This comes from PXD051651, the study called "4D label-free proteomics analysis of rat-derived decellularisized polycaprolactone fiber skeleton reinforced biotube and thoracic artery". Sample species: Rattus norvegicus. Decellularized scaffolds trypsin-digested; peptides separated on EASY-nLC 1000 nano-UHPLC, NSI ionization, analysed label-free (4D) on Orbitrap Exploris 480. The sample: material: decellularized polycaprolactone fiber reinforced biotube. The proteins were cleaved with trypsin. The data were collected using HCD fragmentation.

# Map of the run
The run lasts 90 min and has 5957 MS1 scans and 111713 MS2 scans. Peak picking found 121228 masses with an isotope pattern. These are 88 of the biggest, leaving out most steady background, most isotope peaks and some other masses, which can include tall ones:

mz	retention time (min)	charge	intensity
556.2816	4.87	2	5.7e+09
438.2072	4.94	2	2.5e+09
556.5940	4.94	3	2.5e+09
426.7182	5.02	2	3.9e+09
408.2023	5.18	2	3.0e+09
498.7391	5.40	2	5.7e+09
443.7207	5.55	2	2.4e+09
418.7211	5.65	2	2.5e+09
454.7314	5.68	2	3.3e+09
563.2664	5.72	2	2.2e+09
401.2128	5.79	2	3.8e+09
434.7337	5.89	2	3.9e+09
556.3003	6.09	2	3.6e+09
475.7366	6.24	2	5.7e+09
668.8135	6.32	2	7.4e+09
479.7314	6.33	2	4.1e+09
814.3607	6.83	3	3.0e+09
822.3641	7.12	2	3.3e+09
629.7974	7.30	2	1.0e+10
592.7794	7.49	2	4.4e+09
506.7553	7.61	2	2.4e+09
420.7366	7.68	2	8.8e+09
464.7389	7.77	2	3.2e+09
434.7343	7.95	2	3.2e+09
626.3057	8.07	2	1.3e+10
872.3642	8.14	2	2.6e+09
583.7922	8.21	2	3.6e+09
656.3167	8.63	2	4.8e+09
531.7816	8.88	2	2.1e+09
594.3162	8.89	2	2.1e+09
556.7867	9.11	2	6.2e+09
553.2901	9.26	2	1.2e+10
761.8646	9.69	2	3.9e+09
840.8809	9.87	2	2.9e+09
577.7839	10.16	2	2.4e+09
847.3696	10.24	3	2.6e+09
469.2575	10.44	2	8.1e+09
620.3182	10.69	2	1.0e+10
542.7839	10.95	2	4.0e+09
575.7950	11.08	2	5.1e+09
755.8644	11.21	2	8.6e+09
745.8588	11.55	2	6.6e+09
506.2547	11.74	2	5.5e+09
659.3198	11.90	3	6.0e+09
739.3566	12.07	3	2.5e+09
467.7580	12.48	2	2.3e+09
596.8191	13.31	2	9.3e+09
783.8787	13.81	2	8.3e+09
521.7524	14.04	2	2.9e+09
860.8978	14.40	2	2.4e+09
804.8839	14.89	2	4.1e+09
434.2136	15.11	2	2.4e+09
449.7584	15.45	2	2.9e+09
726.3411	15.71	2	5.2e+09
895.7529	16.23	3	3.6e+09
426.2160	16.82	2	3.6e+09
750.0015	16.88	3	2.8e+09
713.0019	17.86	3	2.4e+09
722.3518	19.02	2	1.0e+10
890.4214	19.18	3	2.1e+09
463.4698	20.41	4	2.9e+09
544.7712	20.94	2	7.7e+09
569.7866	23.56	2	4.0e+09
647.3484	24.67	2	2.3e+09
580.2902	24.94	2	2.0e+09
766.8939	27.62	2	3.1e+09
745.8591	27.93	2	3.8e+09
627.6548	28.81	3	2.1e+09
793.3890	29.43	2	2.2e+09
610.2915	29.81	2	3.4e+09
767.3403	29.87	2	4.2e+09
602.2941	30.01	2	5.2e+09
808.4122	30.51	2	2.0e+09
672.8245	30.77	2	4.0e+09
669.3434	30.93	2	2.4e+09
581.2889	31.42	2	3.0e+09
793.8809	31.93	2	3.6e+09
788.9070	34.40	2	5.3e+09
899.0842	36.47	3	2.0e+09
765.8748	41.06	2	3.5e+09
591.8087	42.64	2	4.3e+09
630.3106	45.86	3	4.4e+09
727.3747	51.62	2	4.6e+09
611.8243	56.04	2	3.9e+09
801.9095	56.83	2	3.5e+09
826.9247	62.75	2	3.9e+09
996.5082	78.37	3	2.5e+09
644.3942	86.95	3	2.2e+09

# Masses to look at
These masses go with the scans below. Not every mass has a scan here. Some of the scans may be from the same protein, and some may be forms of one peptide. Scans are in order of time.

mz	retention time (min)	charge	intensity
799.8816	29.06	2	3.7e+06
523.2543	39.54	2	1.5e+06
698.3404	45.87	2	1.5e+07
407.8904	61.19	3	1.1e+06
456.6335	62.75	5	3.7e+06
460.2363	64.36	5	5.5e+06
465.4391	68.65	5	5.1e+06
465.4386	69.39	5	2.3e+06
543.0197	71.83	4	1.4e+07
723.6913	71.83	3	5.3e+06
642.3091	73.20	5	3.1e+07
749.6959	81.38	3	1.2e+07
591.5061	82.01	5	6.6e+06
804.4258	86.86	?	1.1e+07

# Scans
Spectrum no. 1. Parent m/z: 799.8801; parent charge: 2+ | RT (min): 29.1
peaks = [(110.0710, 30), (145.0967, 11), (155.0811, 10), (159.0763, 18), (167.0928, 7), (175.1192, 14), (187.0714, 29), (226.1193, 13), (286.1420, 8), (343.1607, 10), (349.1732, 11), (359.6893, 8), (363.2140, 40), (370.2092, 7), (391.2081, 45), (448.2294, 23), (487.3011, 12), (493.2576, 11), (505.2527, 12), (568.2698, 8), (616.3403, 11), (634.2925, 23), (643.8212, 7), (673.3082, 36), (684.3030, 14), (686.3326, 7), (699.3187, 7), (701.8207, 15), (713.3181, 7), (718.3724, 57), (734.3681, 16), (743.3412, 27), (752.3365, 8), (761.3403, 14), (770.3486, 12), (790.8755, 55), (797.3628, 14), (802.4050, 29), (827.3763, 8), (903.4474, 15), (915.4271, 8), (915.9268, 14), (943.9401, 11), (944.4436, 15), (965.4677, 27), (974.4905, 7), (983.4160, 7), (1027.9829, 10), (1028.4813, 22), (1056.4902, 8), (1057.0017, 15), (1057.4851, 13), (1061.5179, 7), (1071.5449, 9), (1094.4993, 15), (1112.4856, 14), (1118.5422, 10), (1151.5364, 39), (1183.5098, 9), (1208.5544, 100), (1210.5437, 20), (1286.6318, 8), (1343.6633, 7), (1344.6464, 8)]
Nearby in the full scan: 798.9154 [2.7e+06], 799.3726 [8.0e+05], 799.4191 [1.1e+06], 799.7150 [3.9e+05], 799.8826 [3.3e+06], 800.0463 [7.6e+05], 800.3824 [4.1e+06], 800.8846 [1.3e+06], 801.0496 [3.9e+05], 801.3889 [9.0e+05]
Candidate peptides:
1. [Delta:H(2)C(2)]-IGGHGGEYGEEALQR (tentative)
Protein: Hemoglobin subunit alpha-1/2 (Hba1, P01946) (or a close relative), if the peptide is right
What each peak is: 175.1192 = y1 +R; 487.3011 = y4 +ALQ; 616.3403 = y5 +E; 802.4050 = y7 +GE; 965.4677 = y8 +Y; 1094.4993 = y9 +E; 1151.5364 = y10 +G; 1208.5544 = y11 +G; 673.3082 = y12++ +H; 701.8207 = y13++ +G; 391.2081 = b4; 448.2294 = b5 +G; 505.2527 = b6 +G; 634.2925 = b7 +E; 797.3628 = b8 +Y; 983.4160 = b10 +GE; 1183.5098 = b12 +EA; 363.2140 = a4; 790.8755 = precursor-H2O++; 159.0763 = int(GE-CO); 187.0714 = int(GE); 110.0710 = imm H

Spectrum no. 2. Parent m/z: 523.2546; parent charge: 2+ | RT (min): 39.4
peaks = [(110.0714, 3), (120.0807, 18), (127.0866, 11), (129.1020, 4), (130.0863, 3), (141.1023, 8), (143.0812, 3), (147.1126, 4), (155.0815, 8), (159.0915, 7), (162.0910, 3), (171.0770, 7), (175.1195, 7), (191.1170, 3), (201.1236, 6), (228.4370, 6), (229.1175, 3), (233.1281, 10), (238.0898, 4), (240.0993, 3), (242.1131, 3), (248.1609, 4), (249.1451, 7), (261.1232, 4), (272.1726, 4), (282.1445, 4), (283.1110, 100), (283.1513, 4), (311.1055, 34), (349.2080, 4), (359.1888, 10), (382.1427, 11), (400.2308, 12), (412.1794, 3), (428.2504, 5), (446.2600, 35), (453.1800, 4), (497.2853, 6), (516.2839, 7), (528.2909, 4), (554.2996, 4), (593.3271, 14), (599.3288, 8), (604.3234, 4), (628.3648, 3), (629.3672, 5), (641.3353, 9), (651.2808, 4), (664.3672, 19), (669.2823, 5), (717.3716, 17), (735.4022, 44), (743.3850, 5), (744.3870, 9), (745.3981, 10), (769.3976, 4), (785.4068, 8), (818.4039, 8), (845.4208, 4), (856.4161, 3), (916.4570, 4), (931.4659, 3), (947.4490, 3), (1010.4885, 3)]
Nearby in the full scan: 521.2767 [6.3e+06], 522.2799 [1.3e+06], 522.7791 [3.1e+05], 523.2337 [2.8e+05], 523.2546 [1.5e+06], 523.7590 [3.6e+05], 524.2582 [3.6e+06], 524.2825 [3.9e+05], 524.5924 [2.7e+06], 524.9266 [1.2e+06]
Candidate peptides:
1. M[Dioxidation]FAAFPTTK (fairly confident)
Protein: Hemoglobin subunit alpha-1/2 (Hba1, P01946) (or a close relative)
What each peak is: 147.1126 = y1 +K; 248.1609 = y2 +T; 349.2080 = y3 +T; 446.2600 = y4 +P; 593.3271 = y5 +F; 664.3672 = y6 +A; 735.4022 = y7 +A; 311.1055 = b2 +M[Dioxidation]F; 382.1427 = b3 +A; 453.1800 = b4 +A; 129.1020 = y1-H2O; 130.0863 = y1-NH3; 428.2504 = y4-H2O; 283.1110 = a2; 143.0812 = int(AA); 120.0807 = imm F

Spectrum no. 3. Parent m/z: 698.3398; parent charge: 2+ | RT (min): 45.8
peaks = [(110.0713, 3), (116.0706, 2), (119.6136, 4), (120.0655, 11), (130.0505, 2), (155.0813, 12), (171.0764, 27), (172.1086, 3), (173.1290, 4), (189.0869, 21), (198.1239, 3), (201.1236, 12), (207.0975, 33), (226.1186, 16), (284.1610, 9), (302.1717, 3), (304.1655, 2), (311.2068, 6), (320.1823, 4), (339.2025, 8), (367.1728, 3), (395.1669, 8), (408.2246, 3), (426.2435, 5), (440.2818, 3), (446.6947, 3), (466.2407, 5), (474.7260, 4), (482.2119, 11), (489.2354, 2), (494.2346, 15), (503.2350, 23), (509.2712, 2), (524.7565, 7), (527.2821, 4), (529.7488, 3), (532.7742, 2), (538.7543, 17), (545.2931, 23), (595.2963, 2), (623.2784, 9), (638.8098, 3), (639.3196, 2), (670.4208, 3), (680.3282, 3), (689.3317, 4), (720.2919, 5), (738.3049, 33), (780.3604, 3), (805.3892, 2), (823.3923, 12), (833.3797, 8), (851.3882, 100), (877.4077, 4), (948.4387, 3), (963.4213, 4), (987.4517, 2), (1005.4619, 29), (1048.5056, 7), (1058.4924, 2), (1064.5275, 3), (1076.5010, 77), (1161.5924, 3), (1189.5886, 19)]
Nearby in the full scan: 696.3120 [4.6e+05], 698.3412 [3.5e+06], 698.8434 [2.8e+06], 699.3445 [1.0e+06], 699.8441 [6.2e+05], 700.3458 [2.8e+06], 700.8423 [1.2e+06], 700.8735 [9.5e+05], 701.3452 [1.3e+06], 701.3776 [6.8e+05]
Candidate peptides:
1. AADHVEDLPGALST (confident)
Protein: Hemoglobin subunit alpha-1/2 (Hba1, P01946) (or a close relative)
What each peak is: 120.0655 = y1 +T; 207.0975 = y2 +S; 320.1823 = y3 +L; 545.2931 = y6 +PGA; 395.1669 = b4; 494.2346 = b5 +V; 623.2784 = b6 +E; 738.3049 = b7 +D; 851.3882 = b8 +L; 948.4387 = b9 +P; 474.7260 = b9++; 1005.4619 = b10 +G; 503.2350 = b10++; 1076.5010 = b11 +A; 538.7543 = b11++; 1189.5886 = b12 +L; 595.2963 = b12++; 638.8098 = b13++ +S; 189.0869 = y2-H2O; 302.1717 = y3-H2O; 527.2821 = y6-H2O; 720.2919 = b7-H2O; 833.3797 = b8-H2O; 987.4517 = b10-H2O; 1058.4924 = b11-H2O; 529.7488 = b11-H2O++; 367.1728 = a4; 466.2407 = a5; 823.3923 = a8; 1048.5056 = a11; 1161.5924 = a12; 689.3317 = precursor-H2O++; 155.0813 = int(PG); 173.1290 = int(LS-CO); 201.1236 = int(LS); 226.1186 = int(PGA); 339.2025 = int(LPGA); 110.0713 = imm H

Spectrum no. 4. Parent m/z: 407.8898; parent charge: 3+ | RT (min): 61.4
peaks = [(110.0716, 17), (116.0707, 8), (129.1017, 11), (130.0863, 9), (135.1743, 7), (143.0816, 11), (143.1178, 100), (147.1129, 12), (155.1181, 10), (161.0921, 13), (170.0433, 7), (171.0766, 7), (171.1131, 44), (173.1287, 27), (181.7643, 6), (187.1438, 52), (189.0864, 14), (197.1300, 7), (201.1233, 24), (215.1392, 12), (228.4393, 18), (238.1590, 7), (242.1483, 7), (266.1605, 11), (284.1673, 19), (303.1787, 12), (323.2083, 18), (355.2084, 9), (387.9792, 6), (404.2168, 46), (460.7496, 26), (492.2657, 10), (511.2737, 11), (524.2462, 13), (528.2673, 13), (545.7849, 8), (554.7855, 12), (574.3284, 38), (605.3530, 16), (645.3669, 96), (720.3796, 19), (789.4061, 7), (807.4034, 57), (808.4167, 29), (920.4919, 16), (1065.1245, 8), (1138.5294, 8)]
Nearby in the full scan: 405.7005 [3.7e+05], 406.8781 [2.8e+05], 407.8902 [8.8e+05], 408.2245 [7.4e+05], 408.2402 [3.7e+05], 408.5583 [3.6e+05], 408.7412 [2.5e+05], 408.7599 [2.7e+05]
Candidate peptides:
1. LSTLSDLHAHK (confident)
Protein: Hemoglobin subunit alpha-1/2 (Hba1, P01946) (or a close relative)
What each peak is: 147.1129 = y1 +K; 284.1673 = y2 +H; 355.2084 = y3 +A; 492.2657 = y4 +H; 605.3530 = y5 +L; 303.1787 = y5++; 720.3796 = y6 +D; 807.4034 = y7 +S; 920.4919 = y8 +L; 460.7496 = y8++; 511.2737 = y9++ +T; 554.7855 = y10++ +S; 201.1233 = b2 +LS; 129.1017 = y1-H2O; 130.0863 = y1-NH3; 266.1605 = y2-H2O; 789.4061 = y7-H2O; 545.7849 = y10-H2O++; 173.1287 = a2; 110.0716 = imm H

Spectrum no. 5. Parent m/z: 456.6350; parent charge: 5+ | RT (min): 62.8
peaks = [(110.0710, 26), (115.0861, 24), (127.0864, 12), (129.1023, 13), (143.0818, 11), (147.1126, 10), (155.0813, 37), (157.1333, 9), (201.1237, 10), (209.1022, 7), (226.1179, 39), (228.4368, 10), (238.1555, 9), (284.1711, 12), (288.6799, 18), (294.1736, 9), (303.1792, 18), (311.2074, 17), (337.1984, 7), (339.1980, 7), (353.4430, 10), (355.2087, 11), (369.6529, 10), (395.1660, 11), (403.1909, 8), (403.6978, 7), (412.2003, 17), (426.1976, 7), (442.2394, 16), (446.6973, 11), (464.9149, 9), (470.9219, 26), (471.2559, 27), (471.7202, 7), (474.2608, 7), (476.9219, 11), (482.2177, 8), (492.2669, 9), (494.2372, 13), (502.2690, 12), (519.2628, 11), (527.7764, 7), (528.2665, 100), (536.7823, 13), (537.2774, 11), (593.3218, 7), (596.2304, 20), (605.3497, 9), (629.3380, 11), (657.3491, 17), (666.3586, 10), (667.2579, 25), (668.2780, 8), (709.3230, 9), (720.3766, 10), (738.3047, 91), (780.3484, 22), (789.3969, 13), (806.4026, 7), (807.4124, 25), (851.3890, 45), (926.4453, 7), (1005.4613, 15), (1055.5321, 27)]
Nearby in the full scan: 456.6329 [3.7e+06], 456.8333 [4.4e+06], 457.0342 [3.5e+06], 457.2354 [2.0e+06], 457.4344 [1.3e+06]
Compared with scan 3, the neutral mass is about 883.47 Da heavier. Shared peaks include scan 3's b4, b5, b7, b8 and b10.
Candidate peptides:
1. AADHVEDLPGALST[Dehydrated]LSDLHAHK (leaning)
2. AADHVEDLPGALSTLS[Dehydrated]DLHAHK (doubtful)
Too few site-determining ions to place the modification firmly.
Protein: Hemoglobin subunit alpha-1/2 (Hba1, P01946) (or a close relative)
What each peak is under the best match: 147.1126 = y1 +K; 284.1711 = y2 +H; 355.2087 = y3 +A; 492.2669 = y4 +H; 605.3497 = y5 +L; 303.1792 = y5++; 720.3766 = y6 +D; 807.4124 = y7 +S; 502.2690 = y9++ +T[Dehydrated]L; 666.3586 = y13++; 476.9219 = y14+++ +P; 143.0818 = b2 +AA; 395.1660 = b4 +DH; 494.2372 = b5 +V; 738.3047 = b7 +ED; 369.6529 = b7++; 851.3890 = b8 +L; 426.1976 = b8++; 1005.4613 = b10 +PG; 129.1023 = y1-H2O; 337.1984 = y3-H2O; 789.3969 = y7-H2O; 536.7823 = y10-H2O++; 537.2774 = y10-NH3++; 593.3218 = y11-H2O++; 629.3380 = y12-NH3++; 657.3491 = y13-H2O++; 115.0861 = a2; 127.0864 = int(PG-CO); 155.0813 = int(PG); 201.1237 = int(LS); 209.1022 = int(HA); 226.1179 = int(PGA); 110.0710 = imm H

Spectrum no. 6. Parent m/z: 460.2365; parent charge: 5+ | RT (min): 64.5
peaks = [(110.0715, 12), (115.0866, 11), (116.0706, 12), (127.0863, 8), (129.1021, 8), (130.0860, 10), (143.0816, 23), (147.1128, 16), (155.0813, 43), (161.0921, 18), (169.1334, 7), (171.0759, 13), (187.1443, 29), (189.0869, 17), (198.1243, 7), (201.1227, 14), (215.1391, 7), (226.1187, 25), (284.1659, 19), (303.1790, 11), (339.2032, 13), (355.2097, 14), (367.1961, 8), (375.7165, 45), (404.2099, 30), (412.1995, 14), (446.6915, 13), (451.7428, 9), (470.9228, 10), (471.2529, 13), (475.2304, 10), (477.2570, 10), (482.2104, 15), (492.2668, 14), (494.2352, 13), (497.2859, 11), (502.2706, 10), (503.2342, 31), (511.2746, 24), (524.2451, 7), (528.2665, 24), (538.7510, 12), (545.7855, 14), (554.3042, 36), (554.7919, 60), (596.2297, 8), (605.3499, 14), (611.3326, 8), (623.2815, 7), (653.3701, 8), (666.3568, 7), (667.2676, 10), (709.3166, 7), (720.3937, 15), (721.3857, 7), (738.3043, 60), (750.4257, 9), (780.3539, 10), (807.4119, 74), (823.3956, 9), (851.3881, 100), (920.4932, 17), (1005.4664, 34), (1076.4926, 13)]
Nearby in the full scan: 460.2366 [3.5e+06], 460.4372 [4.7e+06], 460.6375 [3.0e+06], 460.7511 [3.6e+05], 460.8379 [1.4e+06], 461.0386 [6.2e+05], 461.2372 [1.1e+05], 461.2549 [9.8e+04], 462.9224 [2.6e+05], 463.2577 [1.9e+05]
Compared with scan 3, this peptide measures about 901.48 Da heavier. Recurring here: that scan's b5, b6, b7, b8, b10, b10++, b11 and b11++.
Candidate peptides:
1. AADHVEDLPGALSTLSDLHAHK (confident)
Protein: Hemoglobin subunit alpha-1/2 (Hba1, P01946) (or a close relative)
What each peak is: 147.1128 = y1 +K; 355.2097 = y3 +AH; 492.2668 = y4 +H; 605.3499 = y5 +L; 303.1790 = y5++; 807.4119 = y7 +SD; 404.2099 = y7++; 920.4932 = y8 +L; 511.2746 = y9++ +T; 554.7919 = y10++ +S; 611.3326 = y11++ +L; 143.0816 = b2 +AA; 494.2352 = b5 +DHV; 623.2815 = b6 +E; 738.3043 = b7 +D; 851.3881 = b8 +L; 1005.4664 = b10 +PG; 503.2342 = b10++; 1076.4926 = b11 +A; 538.7510 = b11++; 129.1021 = y1-H2O; 130.0860 = y1-NH3; 451.7428 = y8-H2O++; 502.2706 = y9-H2O++; 545.7855 = y10-H2O++; 666.3568 = y13-H2O++; 115.0866 = a2; 823.3956 = a8; 127.0863 = int(PG-CO); 155.0813 = int(PG); 161.0921 = int(ST-CO); 171.0759 = int(ST-H2O); 187.1443 = int(TL-CO); 189.0869 = int(ST); 201.1227 = int(LS); 215.1391 = int(TL); 226.1187 = int(PGA); 339.2032 = int(LPGA); 110.0715 = imm H

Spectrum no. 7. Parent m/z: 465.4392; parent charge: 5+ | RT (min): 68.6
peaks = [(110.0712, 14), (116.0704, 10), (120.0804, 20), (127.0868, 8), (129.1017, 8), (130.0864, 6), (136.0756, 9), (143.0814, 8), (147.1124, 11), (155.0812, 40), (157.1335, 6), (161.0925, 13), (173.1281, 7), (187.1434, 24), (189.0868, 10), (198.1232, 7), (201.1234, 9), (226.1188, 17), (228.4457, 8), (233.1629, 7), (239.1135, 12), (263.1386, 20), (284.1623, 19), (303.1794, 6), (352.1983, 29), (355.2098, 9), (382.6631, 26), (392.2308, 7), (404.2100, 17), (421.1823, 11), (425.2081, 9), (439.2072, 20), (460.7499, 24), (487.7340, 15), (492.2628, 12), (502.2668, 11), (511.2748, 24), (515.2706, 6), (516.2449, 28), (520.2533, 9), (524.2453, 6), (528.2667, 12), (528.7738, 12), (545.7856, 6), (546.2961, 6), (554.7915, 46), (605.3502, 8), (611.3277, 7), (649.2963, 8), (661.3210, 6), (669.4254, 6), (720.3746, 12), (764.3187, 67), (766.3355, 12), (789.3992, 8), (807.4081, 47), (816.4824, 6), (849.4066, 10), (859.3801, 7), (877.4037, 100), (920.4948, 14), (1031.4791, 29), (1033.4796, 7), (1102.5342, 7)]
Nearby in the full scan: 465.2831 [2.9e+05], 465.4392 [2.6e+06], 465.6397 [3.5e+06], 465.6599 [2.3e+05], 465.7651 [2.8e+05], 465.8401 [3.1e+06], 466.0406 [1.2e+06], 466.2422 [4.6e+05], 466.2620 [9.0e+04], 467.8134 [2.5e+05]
Relative to scan 6, the neutral mass is about 26.01 Da heavier. Recurring here: that scan's y5, y5++, y7, y7++, y8, y9++, y10++ and y11++. Shifted by that mass: that scan's b5 to 520.2533, b6 to 649.2963, b7 to 764.3187, b8 to 877.4037, b10 to 1031.4791.
Candidate peptides:
1. [Delta:H(2)C(2)]-AADHVEDLPGALSTLSDLHAHK (tentative)
Protein: Hemoglobin subunit alpha-1/2 (Hba1, P01946) (or a close relative), if the peptide is right
What each peak is: 147.1124 = y1 +K; 355.2098 = y3 +AH; 492.2628 = y4 +H; 605.3502 = y5 +L; 303.1794 = y5++; 720.3746 = y6 +D; 807.4081 = y7 +S; 404.2100 = y7++; 920.4948 = y8 +L; 460.7499 = y8++; 511.2748 = y9++ +T; 554.7915 = y10++ +S; 611.3277 = y11++ +L; 421.1823 = b4; 520.2533 = b5 +V; 649.2963 = b6 +E; 764.3187 = b7 +D; 382.6631 = b7++; 877.4037 = b8 +L; 439.2072 = b8++; 487.7340 = b9++ +P; 1031.4791 = b10 +G; 516.2449 = b10++; 1102.5342 = b11 +A; 129.1017 = y1-H2O; 130.0864 = y1-NH3; 789.3992 = y7-H2O; 502.2668 = y9-H2O++; 545.7856 = y10-H2O++; 859.3801 = b8-H2O; 849.4066 = a8; 127.0868 = int(PG-CO); 155.0812 = int(PG); 161.0925 = int(ST-CO); 173.1281 = int(LS-CO); 189.0868 = int(ST); 201.1234 = int(LS); 226.1188 = int(PGA); 110.0712 = imm H

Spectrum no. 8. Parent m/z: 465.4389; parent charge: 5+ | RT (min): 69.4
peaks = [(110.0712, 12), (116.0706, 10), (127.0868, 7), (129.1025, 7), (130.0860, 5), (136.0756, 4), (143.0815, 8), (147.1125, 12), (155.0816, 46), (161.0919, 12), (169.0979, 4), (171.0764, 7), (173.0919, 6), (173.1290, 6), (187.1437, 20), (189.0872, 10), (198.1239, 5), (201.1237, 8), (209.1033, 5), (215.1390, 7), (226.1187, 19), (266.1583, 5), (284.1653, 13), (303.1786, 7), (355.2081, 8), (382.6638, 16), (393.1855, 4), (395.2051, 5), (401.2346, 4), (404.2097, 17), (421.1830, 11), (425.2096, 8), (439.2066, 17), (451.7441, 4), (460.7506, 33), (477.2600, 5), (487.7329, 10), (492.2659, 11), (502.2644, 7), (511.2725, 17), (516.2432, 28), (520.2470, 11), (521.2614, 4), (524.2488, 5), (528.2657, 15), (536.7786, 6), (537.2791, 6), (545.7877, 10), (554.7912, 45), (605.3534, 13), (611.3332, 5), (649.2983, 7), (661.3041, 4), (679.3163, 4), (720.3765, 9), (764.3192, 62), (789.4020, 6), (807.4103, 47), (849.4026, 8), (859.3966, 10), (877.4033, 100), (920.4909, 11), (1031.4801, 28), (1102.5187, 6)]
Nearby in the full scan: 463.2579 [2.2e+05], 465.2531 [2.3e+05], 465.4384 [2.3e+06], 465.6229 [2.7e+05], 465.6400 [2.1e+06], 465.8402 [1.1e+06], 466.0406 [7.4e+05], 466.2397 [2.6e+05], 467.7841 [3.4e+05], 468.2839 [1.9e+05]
Relative to scan 6, the neutral mass is about 26.01 Da heavier. Shared peaks include that scan's y5, y5++, y7, y7++, y8, y9++, y10++ and y11++. Shifted by that mass: that scan's b2 to 169.0979, b5 to 520.2470, b6 to 649.2983, b7 to 764.3192, b8 to 877.4033.
Candidate peptides:
1. [Delta:H(2)C(2)]-AADHVEDLPGALSTLSDLHAHK (leaning)
Protein: Hemoglobin subunit alpha-1/2 (Hba1, P01946) (or a close relative), if the peptide is right
What each peak is: 147.1125 = y1 +K; 355.2081 = y3 +AH; 492.2659 = y4 +H; 605.3534 = y5 +L; 303.1786 = y5++; 720.3765 = y6 +D; 807.4103 = y7 +S; 404.2097 = y7++; 920.4909 = y8 +L; 460.7506 = y8++; 511.2725 = y9++ +T; 554.7912 = y10++ +S; 611.3332 = y11++ +L; 169.0979 = b2 +[Delta:H(2)C(2)]-AA; 421.1830 = b4 +DH; 520.2470 = b5 +V; 649.2983 = b6 +E; 764.3192 = b7 +D; 382.6638 = b7++; 877.4033 = b8 +L; 439.2066 = b8++; 487.7329 = b9++ +P; 1031.4801 = b10 +G; 516.2432 = b10++; 1102.5187 = b11 +A; 129.1025 = y1-H2O; 130.0860 = y1-NH3; 789.4020 = y7-H2O; 395.2051 = y7-H2O++; 451.7441 = y8-H2O++; 502.2644 = y9-H2O++; 545.7877 = y10-H2O++; 859.3966 = b8-H2O; 393.1855 = a4; 127.0868 = int(PG-CO); 155.0816 = int(PG); 161.0919 = int(ST-CO); 171.0764 = int(ST-H2O); 173.1290 = int(LS-CO); 187.1437 = int(TL-CO); 189.0872 = int(ST); 201.1237 = int(LS); 209.1033 = int(HA); 215.1390 = int(TL); 226.1187 = int(PGA); 110.0712 = imm H

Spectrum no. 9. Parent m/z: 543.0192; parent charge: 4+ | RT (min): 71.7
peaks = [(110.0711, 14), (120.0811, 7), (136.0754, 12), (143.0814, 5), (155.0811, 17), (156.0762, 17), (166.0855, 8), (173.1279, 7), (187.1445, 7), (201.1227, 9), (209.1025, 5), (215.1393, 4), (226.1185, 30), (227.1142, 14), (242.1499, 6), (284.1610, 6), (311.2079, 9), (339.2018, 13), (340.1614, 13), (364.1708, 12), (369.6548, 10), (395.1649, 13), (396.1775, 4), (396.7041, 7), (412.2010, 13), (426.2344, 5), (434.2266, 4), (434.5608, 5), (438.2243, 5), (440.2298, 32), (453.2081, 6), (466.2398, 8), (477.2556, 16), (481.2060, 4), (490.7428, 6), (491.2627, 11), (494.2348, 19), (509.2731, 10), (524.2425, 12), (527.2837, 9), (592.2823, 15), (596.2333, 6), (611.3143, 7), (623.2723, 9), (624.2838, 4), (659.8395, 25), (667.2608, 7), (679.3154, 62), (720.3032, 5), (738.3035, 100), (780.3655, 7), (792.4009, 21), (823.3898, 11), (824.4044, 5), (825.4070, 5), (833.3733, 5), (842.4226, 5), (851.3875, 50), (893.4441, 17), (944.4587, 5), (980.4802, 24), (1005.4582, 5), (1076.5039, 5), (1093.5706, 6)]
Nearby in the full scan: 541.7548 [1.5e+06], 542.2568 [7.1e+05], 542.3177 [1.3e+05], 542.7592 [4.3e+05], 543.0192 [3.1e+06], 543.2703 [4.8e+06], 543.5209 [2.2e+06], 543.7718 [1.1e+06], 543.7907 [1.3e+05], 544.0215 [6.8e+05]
Compared with scan 6, this peptide measures about 128.10 Da lighter. The peaks in common include scan 6's b2, b5, b6, b7, b8, b10 and b11. Moved by the same mass, divided by the ion's charge: that scan's y3 to 227.1142 (y2 here), y4 to 364.1708 (y3 here), y5 to 477.2556 (y4 here), y7 to 679.3154 (y6 here), y7++ to 340.1614 (y6++ here).
Candidate peptides:
1. AADHVEDLPGALSTLSDLHAH (confident)
Protein: Hemoglobin subunit alpha-1/2 (Hba1, P01946) (or a close relative)
What each peak is: 156.0762 = y1 +H; 227.1142 = y2 +A; 364.1708 = y3 +H; 477.2556 = y4 +L; 592.2823 = y5 +D; 679.3154 = y6 +S; 340.1614 = y6++; 792.4009 = y7 +L; 396.7041 = y7++; 893.4441 = y8 +T; 980.4802 = y9 +S; 490.7428 = y9++; 1093.5706 = y10 +L; 611.3143 = y12++ +GA; 659.8395 = y13++ +P; 440.2298 = y13+++; 143.0814 = b2 +AA; 395.1649 = b4 +DH; 494.2348 = b5 +V; 623.2723 = b6 +E; 738.3035 = b7 +D; 369.6548 = b7++; 851.3875 = b8 +L; 1005.4582 = b10 +PG; 1076.5039 = b11 +A; 209.1025 = y2-H2O; 438.2243 = y8-H2O++; 720.3032 = b7-H2O; 833.3733 = b8-H2O; 466.2398 = a5; 823.3898 = a8; 155.0811 = int(PG); 173.1279 = int(LS-CO); 187.1445 = int(TL-CO); 201.1227 = int(LS); 215.1393 = int(TL); 226.1185 = int(PGA); 242.1499 = int(GAL); 339.2018 = int(LPGA); 426.2344 = int(PGALS); 453.2081 = int(SDLH); 481.2060 = int(DHVE); 527.2837 = int(PGALST); 110.0711 = imm H

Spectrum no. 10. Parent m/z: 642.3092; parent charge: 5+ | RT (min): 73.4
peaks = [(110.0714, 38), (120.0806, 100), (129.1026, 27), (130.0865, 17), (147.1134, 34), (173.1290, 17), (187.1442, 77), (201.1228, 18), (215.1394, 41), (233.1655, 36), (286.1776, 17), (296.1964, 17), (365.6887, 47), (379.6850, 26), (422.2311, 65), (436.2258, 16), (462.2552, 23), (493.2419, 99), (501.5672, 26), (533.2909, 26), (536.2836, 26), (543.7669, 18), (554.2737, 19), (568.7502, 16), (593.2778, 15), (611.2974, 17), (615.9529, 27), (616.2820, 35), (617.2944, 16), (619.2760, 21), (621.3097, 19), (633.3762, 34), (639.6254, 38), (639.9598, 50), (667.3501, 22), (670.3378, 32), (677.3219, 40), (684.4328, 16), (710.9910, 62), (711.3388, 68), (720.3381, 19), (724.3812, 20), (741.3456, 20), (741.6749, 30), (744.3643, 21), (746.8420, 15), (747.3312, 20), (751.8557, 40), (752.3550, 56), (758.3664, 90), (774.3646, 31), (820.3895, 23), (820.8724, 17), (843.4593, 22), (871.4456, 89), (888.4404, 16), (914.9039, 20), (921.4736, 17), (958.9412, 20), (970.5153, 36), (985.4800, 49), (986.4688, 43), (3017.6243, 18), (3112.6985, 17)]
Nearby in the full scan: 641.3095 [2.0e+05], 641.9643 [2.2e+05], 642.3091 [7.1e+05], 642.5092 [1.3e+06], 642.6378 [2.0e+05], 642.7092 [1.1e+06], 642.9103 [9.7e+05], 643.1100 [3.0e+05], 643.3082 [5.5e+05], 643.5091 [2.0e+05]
Candidate peptides:
1. FLSHC[Carbamidomethyl]LLVTLAC[Carbamidomethyl]HHP[Oxidation]GDFTPAM[Oxidation]HASLDK (doubtful)
2. FLSHC[Carbamidomethyl]LLVTLAC[Carbamidomethyl]HHP[Oxidation]GDFTP[Oxidation]AMHASLDK (doubtful)
3. FLSHC[Carbamidomethyl]LLVTLAC[Carbamidomethyl]H[Oxidation]HPGDFTPAM[Oxidation]HASLDK (doubtful)
Too few site-determining ions to place the modification firmly.
Protein: Hemoglobin subunit alpha-1/2 (Hba1, P01946) (or a close relative), if the peptide is right
What each peak is under the best match: 147.1134 = y1 +K; 462.2552 = y4 +SLD; 533.2909 = y5 +A; 888.4404 = y8 +AM[Oxidation]H; 985.4800 = y9 +P; 493.2419 = y9++; 543.7669 = y10++ +T; 617.2944 = y11++ +F; 758.3664 = b6; 379.6850 = b6++; 871.4456 = b7 +L; 436.2258 = b7++; 970.5153 = b8 +V; 536.2836 = b9++ +T; 741.6749 = b19+++; 129.1026 = y1-H2O; 130.0865 = y1-NH3; 921.4736 = y9-CH4SO; 233.1655 = a2; 286.1776 = int(TLA); 110.0714 = imm H; 120.0806 = imm F

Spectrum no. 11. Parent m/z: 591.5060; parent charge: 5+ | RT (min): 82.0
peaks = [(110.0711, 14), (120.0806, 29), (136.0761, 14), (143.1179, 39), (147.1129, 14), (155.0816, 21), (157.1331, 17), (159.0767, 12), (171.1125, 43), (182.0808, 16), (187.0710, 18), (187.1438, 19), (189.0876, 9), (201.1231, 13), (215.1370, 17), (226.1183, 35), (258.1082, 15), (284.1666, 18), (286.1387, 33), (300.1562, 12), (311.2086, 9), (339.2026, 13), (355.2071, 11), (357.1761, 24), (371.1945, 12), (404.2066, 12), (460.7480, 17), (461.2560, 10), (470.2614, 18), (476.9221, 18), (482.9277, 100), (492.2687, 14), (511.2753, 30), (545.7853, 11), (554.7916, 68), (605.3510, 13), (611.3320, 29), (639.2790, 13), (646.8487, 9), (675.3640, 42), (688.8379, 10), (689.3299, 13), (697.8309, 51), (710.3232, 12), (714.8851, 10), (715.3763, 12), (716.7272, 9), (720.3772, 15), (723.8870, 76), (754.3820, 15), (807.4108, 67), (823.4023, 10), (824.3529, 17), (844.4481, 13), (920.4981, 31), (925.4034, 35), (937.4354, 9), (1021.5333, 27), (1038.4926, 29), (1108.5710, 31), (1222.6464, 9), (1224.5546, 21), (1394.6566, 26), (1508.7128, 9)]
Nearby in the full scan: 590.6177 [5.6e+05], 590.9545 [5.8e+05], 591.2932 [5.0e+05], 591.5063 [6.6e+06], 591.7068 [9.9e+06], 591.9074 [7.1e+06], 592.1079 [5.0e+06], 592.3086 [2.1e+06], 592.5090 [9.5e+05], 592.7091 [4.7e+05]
Relative to scan 4, this peptide measures about 1731.85 Da heavier. The peaks in common include that scan's y4, y5, y6, y7, y8, y8++, y9++ and y10++.
Candidate peptides:
1. VADALTNAASHLDDLPGALSTLSDLHAHK (confident)
Protein: a variant or close relative of Hemoglobin subunit alpha-1/2 (Hba1, P01946)
What each peak is: 147.1129 = y1 +K; 284.1666 = y2 +H; 355.2071 = y3 +A; 492.2687 = y4 +H; 605.3510 = y5 +L; 720.3772 = y6 +D; 807.4108 = y7 +S; 404.2066 = y7++; 920.4981 = y8 +L; 460.7480 = y8++; 1021.5333 = y9 +T; 511.2753 = y9++; 1108.5710 = y10 +S; 554.7916 = y10++; 611.3320 = y11++ +L; 646.8487 = y12++ +A; 675.3640 = y13++ +G; 723.8870 = y14++ +P; 482.9277 = y14+++; 171.1125 = b2 +VA; 286.1387 = b3 +D; 357.1761 = b4 +A; 470.2614 = b5 +L; 1394.6566 = b14; 697.8309 = b14++; 754.3820 = b15++ +L; 545.7853 = y10-H2O++; 714.8851 = y14-H2O++; 715.3763 = y14-NH3++; 143.1179 = a2; 155.0816 = int(PG); 159.0767 = int(AS); 187.0710 = int(AD); 187.1438 = int(LT-CO); 189.0876 = int(ST); 201.1231 = int(LS); 215.1370 = int(LT); 226.1183 = int(PGA); 258.1082 = int(ADA); 300.1562 = int(DAL); 339.2026 = int(LPGA); 371.1945 = int(ADAL); 110.0711 = imm H

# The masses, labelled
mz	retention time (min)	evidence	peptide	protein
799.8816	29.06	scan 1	[Delta:H(2)C(2)]-IGGHGGEYGEEALQR (only a guess)	Hba1 (or a close relative), if the peptide is right
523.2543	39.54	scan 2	M[Dioxidation]FAAFPTTK	Hba1 (or a close relative)
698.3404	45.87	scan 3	AADHVEDLPGALST	Hba1 (or a close relative)
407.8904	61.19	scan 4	LSTLSDLHAHK	Hba1 (or a close relative)
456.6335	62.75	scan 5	AADHVEDLPGALST[Dehydrated]LSDLHAHK (site uncertain)	Hba1 (or a close relative)
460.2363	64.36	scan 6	AADHVEDLPGALSTLSDLHAHK	Hba1 (or a close relative)
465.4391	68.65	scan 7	[Delta:H(2)C(2)]-AADHVEDLPGALSTLSDLHAHK (uncertain)	Hba1 (or a close relative), if the peptide is right
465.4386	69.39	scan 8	[Delta:H(2)C(2)]-AADHVEDLPGALSTLSDLHAHK (uncertain)	Hba1 (or a close relative), if the peptide is right
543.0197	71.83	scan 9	AADHVEDLPGALSTLSDLHAH	Hba1 (or a close relative)
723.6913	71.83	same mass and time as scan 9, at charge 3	AADHVEDLPGALSTLSDLHAH	Hba1 (or a close relative)
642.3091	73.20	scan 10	FLSHC[Carbamidomethyl]LLVTLAC[Carbamidomethyl]HHP[Oxidation]GDFTPAM[Oxidation]HASLDK (only a guess)	Hba1 (or a close relative), if the peptide is right
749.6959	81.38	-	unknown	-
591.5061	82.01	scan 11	VADALTNAASHLDDLPGALSTLSDLHAHK	a variant or close relative of Hba1
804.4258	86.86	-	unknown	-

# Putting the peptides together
- Scans 2, 3, 4, 5, 6, 9 and 11: 6 peptides of Hemoglobin subunit alpha-1/2 (Hba1, P01946) or of its close relatives. Scans 1, 7, 8 and 10 may belong here too.